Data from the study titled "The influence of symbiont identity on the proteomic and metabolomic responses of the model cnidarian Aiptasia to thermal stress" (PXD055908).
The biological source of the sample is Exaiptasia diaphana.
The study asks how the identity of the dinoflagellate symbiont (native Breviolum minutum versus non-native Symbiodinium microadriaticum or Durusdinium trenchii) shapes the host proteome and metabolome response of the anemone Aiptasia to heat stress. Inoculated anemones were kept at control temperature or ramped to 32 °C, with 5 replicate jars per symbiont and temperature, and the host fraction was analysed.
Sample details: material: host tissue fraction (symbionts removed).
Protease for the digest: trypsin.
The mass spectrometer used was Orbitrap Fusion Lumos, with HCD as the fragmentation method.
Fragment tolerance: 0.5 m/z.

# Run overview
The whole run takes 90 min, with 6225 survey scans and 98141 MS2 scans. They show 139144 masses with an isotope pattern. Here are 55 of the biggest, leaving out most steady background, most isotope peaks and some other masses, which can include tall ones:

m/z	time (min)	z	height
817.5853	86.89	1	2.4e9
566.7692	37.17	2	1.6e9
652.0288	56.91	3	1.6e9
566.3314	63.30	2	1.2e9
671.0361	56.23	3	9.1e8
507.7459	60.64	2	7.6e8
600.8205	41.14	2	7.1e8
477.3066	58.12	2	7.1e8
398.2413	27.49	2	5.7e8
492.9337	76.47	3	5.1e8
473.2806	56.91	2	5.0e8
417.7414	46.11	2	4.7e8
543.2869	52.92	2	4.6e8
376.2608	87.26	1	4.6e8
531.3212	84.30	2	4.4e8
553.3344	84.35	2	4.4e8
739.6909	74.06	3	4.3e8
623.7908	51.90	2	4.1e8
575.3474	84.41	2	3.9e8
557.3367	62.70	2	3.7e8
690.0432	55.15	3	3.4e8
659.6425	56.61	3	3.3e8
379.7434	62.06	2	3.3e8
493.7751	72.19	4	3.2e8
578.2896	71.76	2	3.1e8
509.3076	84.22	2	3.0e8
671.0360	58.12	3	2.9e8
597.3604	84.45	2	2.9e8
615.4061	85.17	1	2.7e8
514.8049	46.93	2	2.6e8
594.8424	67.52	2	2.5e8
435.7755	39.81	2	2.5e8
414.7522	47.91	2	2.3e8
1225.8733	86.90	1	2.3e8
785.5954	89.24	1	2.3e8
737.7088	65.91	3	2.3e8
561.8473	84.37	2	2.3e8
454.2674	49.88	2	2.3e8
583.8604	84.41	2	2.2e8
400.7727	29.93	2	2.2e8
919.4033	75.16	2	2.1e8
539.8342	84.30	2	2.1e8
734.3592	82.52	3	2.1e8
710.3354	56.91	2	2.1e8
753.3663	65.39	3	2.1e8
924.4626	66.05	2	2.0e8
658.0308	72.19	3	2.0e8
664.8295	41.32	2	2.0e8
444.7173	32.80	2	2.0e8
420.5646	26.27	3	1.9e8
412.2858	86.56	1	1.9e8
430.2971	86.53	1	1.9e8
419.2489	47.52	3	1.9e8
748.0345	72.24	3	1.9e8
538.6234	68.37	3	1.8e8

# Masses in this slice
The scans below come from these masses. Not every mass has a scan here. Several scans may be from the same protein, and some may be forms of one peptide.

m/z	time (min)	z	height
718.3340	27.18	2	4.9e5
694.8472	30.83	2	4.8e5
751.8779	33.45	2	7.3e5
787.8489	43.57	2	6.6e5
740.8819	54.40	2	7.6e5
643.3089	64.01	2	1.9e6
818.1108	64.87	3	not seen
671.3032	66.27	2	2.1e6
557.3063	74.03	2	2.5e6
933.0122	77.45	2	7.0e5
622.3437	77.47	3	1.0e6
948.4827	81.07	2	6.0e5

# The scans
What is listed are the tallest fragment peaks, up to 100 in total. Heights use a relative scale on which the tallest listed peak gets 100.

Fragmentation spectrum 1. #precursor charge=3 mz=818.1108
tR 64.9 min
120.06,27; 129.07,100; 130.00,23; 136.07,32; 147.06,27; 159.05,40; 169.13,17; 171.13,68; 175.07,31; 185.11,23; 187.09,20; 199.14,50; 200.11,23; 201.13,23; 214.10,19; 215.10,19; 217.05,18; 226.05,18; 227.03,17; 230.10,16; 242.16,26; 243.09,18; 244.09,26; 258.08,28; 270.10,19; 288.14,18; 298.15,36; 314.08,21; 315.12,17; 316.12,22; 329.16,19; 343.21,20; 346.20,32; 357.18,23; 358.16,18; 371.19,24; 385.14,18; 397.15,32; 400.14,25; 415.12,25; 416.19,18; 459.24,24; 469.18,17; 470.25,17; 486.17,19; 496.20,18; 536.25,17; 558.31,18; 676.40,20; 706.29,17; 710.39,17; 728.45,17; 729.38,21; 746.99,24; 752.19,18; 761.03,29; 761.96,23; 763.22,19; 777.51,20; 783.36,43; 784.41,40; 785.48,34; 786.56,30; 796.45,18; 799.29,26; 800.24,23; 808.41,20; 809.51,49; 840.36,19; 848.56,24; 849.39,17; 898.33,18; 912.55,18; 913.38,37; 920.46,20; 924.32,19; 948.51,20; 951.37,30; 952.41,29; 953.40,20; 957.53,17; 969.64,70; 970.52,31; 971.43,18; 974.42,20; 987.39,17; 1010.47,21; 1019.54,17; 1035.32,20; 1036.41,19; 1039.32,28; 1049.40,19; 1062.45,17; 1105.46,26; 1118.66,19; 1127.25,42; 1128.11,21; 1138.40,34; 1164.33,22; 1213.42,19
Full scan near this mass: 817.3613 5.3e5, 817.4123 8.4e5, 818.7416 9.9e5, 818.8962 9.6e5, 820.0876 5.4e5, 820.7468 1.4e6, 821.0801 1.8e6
What it could be: {"VVDTVIEQLQNGEKDPQVIAQK via the M+1 peak": "confident"}
Source protein: Uncharacterized protein (A0A913XCN4)
Fragment assignments: 129.07 [y1-H2O], 147.06 [y1], 171.13 [a2], 199.14 [b2], 314.08 [b3], 329.16 [y3-NH3], 346.20 [y3], 397.15 [b4-H2O], 415.12 [b4], 459.24 [y4], 558.31 [y5], 777.51 [b14^2], 783.36 [y7], 848.56 [y15^2], 898.33 [y8], 913.38 [y16^2], 969.64 [y17^2], 1127.25 [y20^2]

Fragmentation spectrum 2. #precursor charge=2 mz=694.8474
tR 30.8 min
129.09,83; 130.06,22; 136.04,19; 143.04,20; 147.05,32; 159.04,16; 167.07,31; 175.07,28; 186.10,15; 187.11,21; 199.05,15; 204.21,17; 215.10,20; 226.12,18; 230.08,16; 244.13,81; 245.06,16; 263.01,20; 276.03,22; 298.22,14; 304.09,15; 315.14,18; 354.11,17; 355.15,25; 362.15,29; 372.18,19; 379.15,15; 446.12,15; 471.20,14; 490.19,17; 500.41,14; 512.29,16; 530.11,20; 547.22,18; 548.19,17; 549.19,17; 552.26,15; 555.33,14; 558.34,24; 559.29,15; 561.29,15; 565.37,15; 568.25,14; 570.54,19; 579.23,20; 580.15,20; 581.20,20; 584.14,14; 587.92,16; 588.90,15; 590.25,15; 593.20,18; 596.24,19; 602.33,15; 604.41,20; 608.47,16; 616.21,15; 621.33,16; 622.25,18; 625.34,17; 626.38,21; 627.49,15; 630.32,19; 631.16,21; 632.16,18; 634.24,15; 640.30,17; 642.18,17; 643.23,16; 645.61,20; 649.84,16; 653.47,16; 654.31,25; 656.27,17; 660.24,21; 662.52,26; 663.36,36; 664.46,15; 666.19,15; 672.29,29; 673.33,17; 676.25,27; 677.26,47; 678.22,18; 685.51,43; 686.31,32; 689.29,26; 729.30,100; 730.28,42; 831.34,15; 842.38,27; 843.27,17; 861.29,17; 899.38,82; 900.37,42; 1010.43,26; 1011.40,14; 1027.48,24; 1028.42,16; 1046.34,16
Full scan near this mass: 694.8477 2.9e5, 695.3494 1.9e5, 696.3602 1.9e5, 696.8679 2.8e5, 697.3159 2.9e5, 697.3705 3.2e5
What it could be: {"VDM(ox)QGIGNSVQPK": "confident"}
Source protein: Uncharacterized protein (A0A913XCN4)
Fragment assignments: 129.09 [y1-H2O], 147.05 [y1], 187.11 [a2], 215.10 [b2], 226.12 [y2-H2O], 244.13 [y2], 354.11 [y3-H2O], 355.15 [y3-NH3], 362.15 [b3], 372.18 [y3], 471.20 [y4], 490.19 [b4], 530.11 [b5-NH3], 547.22 [b5], 558.34 [y5], 587.92 [y11^2], 654.31 [y6-H2O], 660.24 [b6], 672.29 [y6], 673.33 [y6+i], 685.51 [precursor-H2O^2], 729.30 [y7], 730.28 [y7+i], 831.34 [b8], 842.38 [y8], 843.27 [y8+i], 899.38 [y9], 900.37 [y9+i], 1010.43 [y10-NH3], 1011.40 [y10-NH3+i], 1027.48 [y10], 1028.42 [y10+i]

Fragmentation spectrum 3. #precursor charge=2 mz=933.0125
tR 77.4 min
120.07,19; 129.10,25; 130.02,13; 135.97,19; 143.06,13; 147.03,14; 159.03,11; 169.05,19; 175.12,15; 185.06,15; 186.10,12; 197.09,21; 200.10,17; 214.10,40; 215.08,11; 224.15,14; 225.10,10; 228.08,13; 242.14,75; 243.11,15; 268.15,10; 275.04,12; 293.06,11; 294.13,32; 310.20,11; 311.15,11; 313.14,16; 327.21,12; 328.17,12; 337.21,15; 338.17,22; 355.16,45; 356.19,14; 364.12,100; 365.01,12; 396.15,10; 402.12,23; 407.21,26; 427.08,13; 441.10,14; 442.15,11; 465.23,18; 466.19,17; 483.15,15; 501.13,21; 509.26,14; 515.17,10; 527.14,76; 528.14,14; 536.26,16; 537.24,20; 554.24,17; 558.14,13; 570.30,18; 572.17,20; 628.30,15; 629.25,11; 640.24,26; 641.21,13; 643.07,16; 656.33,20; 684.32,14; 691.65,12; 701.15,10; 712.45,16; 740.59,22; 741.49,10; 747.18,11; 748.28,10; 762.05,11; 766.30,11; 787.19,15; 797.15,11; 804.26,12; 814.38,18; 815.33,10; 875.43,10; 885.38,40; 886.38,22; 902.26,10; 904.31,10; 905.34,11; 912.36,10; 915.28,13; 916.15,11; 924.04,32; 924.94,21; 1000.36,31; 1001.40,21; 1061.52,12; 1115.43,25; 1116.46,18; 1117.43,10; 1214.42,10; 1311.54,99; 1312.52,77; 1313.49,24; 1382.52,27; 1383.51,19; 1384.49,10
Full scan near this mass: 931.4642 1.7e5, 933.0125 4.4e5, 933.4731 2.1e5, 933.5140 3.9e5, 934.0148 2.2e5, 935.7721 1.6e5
What it could be: {"QLIQAPVDDAGEILQVR": "confident"}
Source protein: Protein transport protein SEC23 (A0A913WVR7)
Fragment assignments: 175.12 [y1], 214.10 [a2], 242.14 [b2], 327.21 [a3], 338.17 [b3-NH3], 355.16 [b3], 356.19 [b3+i], 402.12 [y3], 465.23 [b4-H2O], 483.15 [b4], 515.17 [y4], 536.26 [b5-H2O], 537.24 [b5-NH3], 554.24 [b5], 558.14 [y10^2], 628.30 [y5], 656.33 [y12^2], 814.38 [y7], 815.33 [y7+i], 885.38 [y8], 886.38 [y8+i], 924.04 [precursor-H2O^2], 1000.36 [y9], 1001.40 [y9+i], 1115.43 [y10], 1116.46 [y10+i], 1214.42 [y11], 1311.54 [y12], 1312.52 [y12+i], 1382.52 [y13], 1383.51 [y13+i]

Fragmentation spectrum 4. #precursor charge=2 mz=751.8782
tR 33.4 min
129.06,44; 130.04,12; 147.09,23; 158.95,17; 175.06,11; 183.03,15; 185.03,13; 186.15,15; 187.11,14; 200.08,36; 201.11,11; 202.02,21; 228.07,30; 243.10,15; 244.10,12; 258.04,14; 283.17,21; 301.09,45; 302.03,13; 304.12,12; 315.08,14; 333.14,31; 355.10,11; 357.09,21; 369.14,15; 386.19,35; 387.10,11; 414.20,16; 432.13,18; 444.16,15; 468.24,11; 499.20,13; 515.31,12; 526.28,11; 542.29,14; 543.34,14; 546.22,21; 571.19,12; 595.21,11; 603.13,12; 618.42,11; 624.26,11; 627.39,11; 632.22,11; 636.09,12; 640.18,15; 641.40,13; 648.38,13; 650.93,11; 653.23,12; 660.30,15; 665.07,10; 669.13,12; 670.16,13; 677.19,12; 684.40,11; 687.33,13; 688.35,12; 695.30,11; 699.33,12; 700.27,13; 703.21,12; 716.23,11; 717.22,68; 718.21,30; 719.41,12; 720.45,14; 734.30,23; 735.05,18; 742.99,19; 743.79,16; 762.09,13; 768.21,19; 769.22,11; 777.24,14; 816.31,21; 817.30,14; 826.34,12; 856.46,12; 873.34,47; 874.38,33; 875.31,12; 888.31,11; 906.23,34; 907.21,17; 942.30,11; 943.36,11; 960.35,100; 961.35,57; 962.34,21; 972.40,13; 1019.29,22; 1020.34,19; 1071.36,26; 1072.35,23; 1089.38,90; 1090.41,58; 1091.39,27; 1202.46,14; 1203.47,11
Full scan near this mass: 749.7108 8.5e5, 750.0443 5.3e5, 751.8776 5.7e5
What it could be: {"VSNIESGVGNNVGEK": "confident"}
Source protein: Uncharacterized protein (A0A913YTT5)
Fragment assignments: 129.06 [y1-H2O], 147.09 [y1], 158.95 [a2], 258.04 [y2-H2O], 301.09 [b3], 315.08 [y3-H2O], 333.14 [y3], 386.19 [a4], 414.20 [b4], 432.13 [y4], 546.22 [y5], 660.30 [y6], 687.33 [b7], 700.27 [y7-NH3], 717.22 [y7], 718.21 [y7+i], 742.99 [precursor-H2O^2], 816.31 [y8], 826.34 [b9-NH3], 873.34 [y9], 874.38 [y9+i], 943.36 [y10-NH3], 960.35 [y10], 961.35 [y10+i], 1071.36 [b11], 1089.38 [y11], 1090.41 [y11+i], 1202.46 [y12], 1203.47 [y12+i]

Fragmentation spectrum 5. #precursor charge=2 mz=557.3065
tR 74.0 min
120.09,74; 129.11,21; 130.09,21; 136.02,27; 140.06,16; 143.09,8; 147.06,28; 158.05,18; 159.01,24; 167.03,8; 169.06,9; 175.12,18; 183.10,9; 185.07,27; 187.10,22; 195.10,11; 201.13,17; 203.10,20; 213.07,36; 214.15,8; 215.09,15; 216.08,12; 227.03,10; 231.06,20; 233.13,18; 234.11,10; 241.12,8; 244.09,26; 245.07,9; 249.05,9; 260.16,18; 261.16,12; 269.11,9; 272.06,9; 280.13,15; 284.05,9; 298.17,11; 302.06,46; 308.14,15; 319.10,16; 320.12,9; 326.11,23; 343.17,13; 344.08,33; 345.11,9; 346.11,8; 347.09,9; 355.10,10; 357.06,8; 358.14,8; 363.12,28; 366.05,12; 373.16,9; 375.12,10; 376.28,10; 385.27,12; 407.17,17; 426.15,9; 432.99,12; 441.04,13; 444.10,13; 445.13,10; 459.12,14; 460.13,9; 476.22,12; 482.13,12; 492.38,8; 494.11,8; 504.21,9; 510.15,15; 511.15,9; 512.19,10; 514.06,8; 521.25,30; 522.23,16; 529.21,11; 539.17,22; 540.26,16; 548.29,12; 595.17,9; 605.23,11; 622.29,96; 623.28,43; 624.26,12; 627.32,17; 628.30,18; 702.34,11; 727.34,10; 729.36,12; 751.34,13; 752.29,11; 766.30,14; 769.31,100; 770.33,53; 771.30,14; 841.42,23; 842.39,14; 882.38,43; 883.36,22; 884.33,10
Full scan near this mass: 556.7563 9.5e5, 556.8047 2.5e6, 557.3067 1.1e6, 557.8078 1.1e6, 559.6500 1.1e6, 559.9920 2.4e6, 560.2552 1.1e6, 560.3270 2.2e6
What it could be: {"ETLFTNFLK via the M+1 peak": "confident"}
Source protein: phosphoethanolamine N-methyltransferase (A0A913X7V0)
Fragment assignments: 120.09 [F immonium], 147.06 [y1], 203.10 [a2], 213.07 [b2-H2O], 231.06 [b2], 260.16 [y2], 326.11 [b3-H2O], 344.08 [b3], 407.17 [y3], 521.25 [y4], 622.29 [y5], 623.28 [y5+i], 769.31 [y6], 770.33 [y6+i], 882.38 [y7], 883.36 [y7+i]

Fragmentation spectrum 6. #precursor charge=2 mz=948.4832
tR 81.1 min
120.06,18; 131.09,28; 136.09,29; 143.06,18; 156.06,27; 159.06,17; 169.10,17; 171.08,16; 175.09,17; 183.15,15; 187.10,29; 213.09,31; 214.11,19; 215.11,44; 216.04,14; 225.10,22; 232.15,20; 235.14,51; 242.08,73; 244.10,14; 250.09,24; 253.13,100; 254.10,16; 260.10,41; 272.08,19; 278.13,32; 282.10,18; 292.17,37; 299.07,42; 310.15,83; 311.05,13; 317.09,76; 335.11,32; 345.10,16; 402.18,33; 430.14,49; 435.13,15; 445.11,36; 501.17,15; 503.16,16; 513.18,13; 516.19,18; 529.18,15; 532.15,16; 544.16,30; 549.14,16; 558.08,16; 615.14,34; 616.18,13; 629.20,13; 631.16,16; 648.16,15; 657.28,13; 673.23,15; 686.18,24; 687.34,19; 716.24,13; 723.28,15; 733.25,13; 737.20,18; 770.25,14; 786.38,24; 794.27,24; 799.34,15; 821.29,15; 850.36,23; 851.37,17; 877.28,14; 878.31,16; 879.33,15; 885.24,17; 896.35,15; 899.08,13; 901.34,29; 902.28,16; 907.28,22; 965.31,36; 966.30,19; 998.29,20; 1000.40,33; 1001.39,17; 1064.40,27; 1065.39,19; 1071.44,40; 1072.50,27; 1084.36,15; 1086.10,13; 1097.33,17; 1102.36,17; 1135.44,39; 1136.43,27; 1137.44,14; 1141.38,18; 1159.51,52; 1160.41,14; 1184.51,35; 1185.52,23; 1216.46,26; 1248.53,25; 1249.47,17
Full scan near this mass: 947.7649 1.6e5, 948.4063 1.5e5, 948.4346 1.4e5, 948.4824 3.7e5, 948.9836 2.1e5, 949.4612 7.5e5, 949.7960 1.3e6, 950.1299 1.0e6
What it could be: {"NYGVDVLAVDLSTNM(ox)IR": "confident"}
Source protein: phosphoethanolamine N-methyltransferase (A0A913X7V0)
Fragment assignments: 136.09 [Y immonium], 175.09 [y1], 250.09 [a2], 260.10 [b2-H2O], 278.13 [b2], 317.09 [b3-H2O], 335.11 [b3], 435.13 [y3], 532.15 [b5-NH3 or y4-NH3], 549.14 [b5 or y4], 631.16 [b6-NH3], 648.16 [b6], 733.25 [a7], 737.20 [y6], 850.36 [y7], 965.31 [y8], 966.30 [y8+i], 1064.40 [y9], 1065.39 [y9+i], 1135.44 [y10], 1136.43 [y10+i], 1159.51 [b11], 1160.41 [b11+i], 1248.53 [y11], 1249.47 [y11+i]

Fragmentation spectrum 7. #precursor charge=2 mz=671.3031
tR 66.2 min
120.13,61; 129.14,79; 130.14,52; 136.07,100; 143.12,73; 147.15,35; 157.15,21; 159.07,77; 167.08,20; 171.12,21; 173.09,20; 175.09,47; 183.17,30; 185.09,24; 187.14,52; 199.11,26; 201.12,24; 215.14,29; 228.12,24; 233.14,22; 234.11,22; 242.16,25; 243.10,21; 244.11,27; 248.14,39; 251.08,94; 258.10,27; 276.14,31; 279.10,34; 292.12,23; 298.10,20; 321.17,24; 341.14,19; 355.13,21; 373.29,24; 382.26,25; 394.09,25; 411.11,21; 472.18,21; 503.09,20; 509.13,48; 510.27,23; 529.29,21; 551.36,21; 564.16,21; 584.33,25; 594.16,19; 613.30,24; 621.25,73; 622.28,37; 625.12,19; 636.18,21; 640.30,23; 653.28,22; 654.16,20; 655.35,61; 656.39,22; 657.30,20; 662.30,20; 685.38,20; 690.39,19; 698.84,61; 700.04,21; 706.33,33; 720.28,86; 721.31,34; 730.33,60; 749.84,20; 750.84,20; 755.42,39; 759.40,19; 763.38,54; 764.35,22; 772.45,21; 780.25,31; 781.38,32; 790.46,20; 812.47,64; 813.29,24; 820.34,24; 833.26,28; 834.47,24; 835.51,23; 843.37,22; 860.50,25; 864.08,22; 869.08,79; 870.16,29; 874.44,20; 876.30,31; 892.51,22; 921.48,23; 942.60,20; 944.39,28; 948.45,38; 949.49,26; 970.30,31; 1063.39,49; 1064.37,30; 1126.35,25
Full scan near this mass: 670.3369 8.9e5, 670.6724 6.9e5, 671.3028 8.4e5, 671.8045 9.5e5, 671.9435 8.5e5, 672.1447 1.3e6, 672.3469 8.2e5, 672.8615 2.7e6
What it could be: {"DYDDIVGGWSSK": "confident"}
Source protein: phosphoethanolamine N-methyltransferase (A0A913X7V0)
Fragment assignments: 129.14 [y1-H2O], 136.07 [Y immonium], 147.15 [y1], 159.07 [W immonium], 234.11 [y2], 251.08 [a2], 279.10 [b2], 321.17 [y3], 394.09 [b3], 509.13 [b4], 564.16 [y5], 594.16 [a5], 621.25 [y6], 662.30 [precursor-H2O^2], 720.28 [y7], 948.45 [y9], 949.49 [y9+i], 1063.39 [y10], 1064.37 [y10+i]

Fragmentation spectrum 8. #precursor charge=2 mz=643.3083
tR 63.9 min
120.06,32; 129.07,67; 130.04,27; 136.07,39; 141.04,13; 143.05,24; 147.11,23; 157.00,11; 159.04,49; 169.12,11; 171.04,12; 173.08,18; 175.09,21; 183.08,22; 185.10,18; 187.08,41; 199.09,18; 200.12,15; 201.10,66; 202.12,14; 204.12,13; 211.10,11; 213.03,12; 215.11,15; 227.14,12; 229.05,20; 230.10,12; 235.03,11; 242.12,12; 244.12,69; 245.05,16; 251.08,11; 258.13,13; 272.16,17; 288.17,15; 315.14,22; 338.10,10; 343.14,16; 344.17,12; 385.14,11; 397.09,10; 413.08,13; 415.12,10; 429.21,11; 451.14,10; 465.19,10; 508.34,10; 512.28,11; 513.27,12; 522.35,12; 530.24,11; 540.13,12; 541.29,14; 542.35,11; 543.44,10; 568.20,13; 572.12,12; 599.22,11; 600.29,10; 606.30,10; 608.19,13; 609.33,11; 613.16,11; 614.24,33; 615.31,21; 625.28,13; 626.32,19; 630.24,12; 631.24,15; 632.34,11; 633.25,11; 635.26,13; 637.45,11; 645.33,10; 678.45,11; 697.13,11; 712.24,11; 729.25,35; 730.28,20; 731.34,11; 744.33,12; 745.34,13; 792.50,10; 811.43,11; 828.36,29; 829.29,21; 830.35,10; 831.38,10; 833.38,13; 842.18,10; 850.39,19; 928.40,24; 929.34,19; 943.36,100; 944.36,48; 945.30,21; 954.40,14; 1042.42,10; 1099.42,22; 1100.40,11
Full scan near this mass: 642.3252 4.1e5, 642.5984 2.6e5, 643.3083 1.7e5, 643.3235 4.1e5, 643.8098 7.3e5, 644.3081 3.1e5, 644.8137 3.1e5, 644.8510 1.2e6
What it could be: {"DAGVDVDYLYR": "confident"}
Source protein: VWFD domain-containing protein (A0A913X1A4)
Fragment assignments: 136.07 [Y immonium], 157.00 [y1-H2O], 159.04 [a2], 175.09 [y1], 187.08 [b2], 244.12 [b3], 315.14 [a4], 338.10 [y2], 343.14 [b4], 451.14 [y3], 614.24 [y4], 712.24 [y5-NH3], 729.25 [y5], 730.28 [y5+i], 828.36 [y6], 943.36 [y7], 944.36 [y7+i], 1042.42 [y8], 1099.42 [y9], 1100.40 [y9+i]

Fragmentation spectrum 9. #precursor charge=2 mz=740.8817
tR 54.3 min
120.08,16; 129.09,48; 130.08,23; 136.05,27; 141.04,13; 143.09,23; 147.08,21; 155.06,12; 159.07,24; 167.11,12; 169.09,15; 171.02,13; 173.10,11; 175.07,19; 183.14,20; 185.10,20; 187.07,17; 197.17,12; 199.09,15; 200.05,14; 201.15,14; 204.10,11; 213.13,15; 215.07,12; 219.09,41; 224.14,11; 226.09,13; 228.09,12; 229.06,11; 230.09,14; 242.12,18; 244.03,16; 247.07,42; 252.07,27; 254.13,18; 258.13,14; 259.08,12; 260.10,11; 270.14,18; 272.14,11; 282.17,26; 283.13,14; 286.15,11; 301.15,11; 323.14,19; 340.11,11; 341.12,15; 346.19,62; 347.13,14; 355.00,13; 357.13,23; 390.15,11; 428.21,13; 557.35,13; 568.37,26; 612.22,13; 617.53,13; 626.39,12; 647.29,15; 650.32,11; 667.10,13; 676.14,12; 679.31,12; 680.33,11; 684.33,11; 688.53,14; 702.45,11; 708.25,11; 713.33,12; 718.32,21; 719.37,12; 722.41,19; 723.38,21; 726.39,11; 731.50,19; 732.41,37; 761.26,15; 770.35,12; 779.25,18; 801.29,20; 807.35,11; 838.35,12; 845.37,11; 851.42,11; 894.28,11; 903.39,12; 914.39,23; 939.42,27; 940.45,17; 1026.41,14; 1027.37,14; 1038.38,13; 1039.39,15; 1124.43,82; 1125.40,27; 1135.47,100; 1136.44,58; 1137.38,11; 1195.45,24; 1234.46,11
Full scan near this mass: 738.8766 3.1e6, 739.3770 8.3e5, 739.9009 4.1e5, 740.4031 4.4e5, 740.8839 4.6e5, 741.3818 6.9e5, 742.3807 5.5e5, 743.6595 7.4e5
What it could be: {"M(ox)VVPVGC(cam)TYTPLK": "confident"}
Source protein: Protein transport protein SEC23 (A0A913WVR7)
Fragment assignments: 120.08 [a1], 129.09 [y1-H2O], 136.05 [Y immonium], 147.08 [y1], 219.09 [a2], 242.12 [y2-H2O], 247.07 [b2], 346.19 [b3], 357.13 [y3], 568.37 [y10^2], 722.41 [y6], 939.42 [y8], 940.45 [y8+i], 1124.43 [b10], 1125.40 [b10+i], 1135.47 [y10], 1136.44 [y10+i]

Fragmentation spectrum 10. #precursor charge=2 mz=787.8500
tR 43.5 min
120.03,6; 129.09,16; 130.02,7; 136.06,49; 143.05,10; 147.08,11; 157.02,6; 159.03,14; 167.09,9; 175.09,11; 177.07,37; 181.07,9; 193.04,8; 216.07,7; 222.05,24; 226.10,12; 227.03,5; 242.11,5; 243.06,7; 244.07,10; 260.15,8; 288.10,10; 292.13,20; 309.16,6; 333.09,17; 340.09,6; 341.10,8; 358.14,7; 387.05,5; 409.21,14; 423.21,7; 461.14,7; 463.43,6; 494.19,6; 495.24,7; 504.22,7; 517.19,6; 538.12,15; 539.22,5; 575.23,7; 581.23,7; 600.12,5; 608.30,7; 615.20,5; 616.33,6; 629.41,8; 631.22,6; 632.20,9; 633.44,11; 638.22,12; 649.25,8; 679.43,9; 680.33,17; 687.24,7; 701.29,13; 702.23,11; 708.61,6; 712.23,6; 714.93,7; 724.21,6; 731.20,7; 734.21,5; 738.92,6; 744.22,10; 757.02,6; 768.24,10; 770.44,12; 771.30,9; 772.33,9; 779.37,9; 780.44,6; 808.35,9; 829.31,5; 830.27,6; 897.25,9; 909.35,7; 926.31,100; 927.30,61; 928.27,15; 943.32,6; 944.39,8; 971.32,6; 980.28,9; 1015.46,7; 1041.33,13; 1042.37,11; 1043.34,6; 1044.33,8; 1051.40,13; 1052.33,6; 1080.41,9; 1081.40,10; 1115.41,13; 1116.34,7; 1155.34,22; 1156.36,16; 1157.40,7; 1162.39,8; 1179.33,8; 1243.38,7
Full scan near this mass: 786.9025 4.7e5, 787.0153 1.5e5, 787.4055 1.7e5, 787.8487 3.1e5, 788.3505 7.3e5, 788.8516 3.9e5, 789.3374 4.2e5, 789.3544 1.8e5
What it could be: {"AGYQNDPQYESFR": "confident"}
Source protein: Protein transport protein SEC23 (A0A913WVR7)
Fragment assignments: 120.03 [F immonium], 129.09 [b2], 136.06 [Y immonium], 157.02 [y1-H2O], 175.09 [y1], 292.13 [b3], 409.21 [y3], 517.19 [b5-NH3], 538.12 [y4], 539.22 [y4+i], 631.22 [b6-H2O], 632.20 [b6-NH3], 649.25 [b6], 701.29 [y5], 829.31 [y6], 909.35 [y7-NH3], 926.31 [y7], 927.30 [y7+i], 1041.33 [y8], 1042.37 [y8+i], 1155.34 [y9], 1156.36 [y9+i]

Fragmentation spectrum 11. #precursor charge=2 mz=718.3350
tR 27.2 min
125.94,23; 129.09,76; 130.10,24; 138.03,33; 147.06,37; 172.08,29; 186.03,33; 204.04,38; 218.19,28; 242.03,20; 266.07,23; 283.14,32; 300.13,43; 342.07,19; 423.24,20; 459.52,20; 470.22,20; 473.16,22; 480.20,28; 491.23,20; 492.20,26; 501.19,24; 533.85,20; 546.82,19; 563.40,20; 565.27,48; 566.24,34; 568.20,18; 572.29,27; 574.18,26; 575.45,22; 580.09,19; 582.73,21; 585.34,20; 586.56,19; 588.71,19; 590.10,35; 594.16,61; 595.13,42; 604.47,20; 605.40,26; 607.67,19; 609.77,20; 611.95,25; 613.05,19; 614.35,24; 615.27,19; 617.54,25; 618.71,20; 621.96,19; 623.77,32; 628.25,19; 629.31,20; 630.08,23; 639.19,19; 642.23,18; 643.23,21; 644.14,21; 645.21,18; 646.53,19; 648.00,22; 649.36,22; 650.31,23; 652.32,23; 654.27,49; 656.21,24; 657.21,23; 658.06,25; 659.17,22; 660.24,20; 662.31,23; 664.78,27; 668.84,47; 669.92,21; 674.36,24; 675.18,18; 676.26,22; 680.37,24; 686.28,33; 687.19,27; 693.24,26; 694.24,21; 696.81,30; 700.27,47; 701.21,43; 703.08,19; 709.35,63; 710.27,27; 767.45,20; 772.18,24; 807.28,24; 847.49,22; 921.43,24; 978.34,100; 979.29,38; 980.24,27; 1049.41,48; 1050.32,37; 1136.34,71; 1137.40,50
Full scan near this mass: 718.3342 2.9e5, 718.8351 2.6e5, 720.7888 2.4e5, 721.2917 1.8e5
What it could be: {"NGQSAGNNVNDFAK": "confident"}
Source protein: VWFD domain-containing protein (A0A913X1A4)
Fragment assignments: 129.09 [y1-H2O], 147.06 [y1], 172.08 [b2], 218.19 [y2], 300.13 [b3], 480.20 [y4], 594.16 [y5], 676.26 [y6-NH3], 693.24 [y6], 709.35 [precursor-H2O^2], 807.28 [y7], 921.43 [y8], 978.34 [y9], 979.29 [y9+i], 1049.41 [y10], 1050.32 [y10+i], 1136.34 [y11], 1137.40 [y11+i]

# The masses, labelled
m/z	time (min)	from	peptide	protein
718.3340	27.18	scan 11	NGQSAGNNVNDFAK	VWFD domain-containing protein (A0A913X1A4)
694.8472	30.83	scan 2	VDM(ox)QGIGNSVQPK	Uncharacterized protein (A0A913XCN4)
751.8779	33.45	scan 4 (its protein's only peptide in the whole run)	VSNIESGVGNNVGEK	Uncharacterized protein (A0A913YTT5) (rests on one peptide)
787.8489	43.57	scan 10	AGYQNDPQYESFR	Protein transport protein SEC23 (A0A913WVR7)
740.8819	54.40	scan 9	M(ox)VVPVGC(cam)TYTPLK	Protein transport protein SEC23 (A0A913WVR7)
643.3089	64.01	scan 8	DAGVDVDYLYR	VWFD domain-containing protein (A0A913X1A4)
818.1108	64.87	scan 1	VVDTVIEQLQNGEKDPQVIAQK via the M+1 peak	Uncharacterized protein (A0A913XCN4)
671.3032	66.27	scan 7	DYDDIVGGWSSK	phosphoethanolamine N-methyltransferase (A0A913X7V0)
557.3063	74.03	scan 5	ETLFTNFLK via the M+1 peak	phosphoethanolamine N-methyltransferase (A0A913X7V0)
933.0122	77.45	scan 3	QLIQAPVDDAGEILQVR	Protein transport protein SEC23 (A0A913WVR7)
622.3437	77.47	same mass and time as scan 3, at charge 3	QLIQAPVDDAGEILQVR	Protein transport protein SEC23 (A0A913WVR7)
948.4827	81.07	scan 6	NYGVDVLAVDLSTNM(ox)IR	phosphoethanolamine N-methyltransferase (A0A913X7V0)

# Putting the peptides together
- Scans 1 and 2: 2 peptides of Uncharacterized protein (A0A913XCN4). These scans cover residues 222-234 and 478-499 of its 581 residues.
- Scans 3, 9 and 10: 3 peptides of Protein transport protein SEC23 (A0A913WVR7). These scans cover residues 34-46 and 672-701 of its 768 residues.
- Scans 5, 6 and 7: 3 peptides of phosphoethanolamine N-methyltransferase (A0A913X7V0). These scans cover residues 75-91, 139-147 and 235-246 of its 267 residues.
- Scans 8 and 11: 2 peptides of VWFD domain-containing protein (A0A913X1A4). These scans cover residues 174-187 and 235-245 of its 355 residues.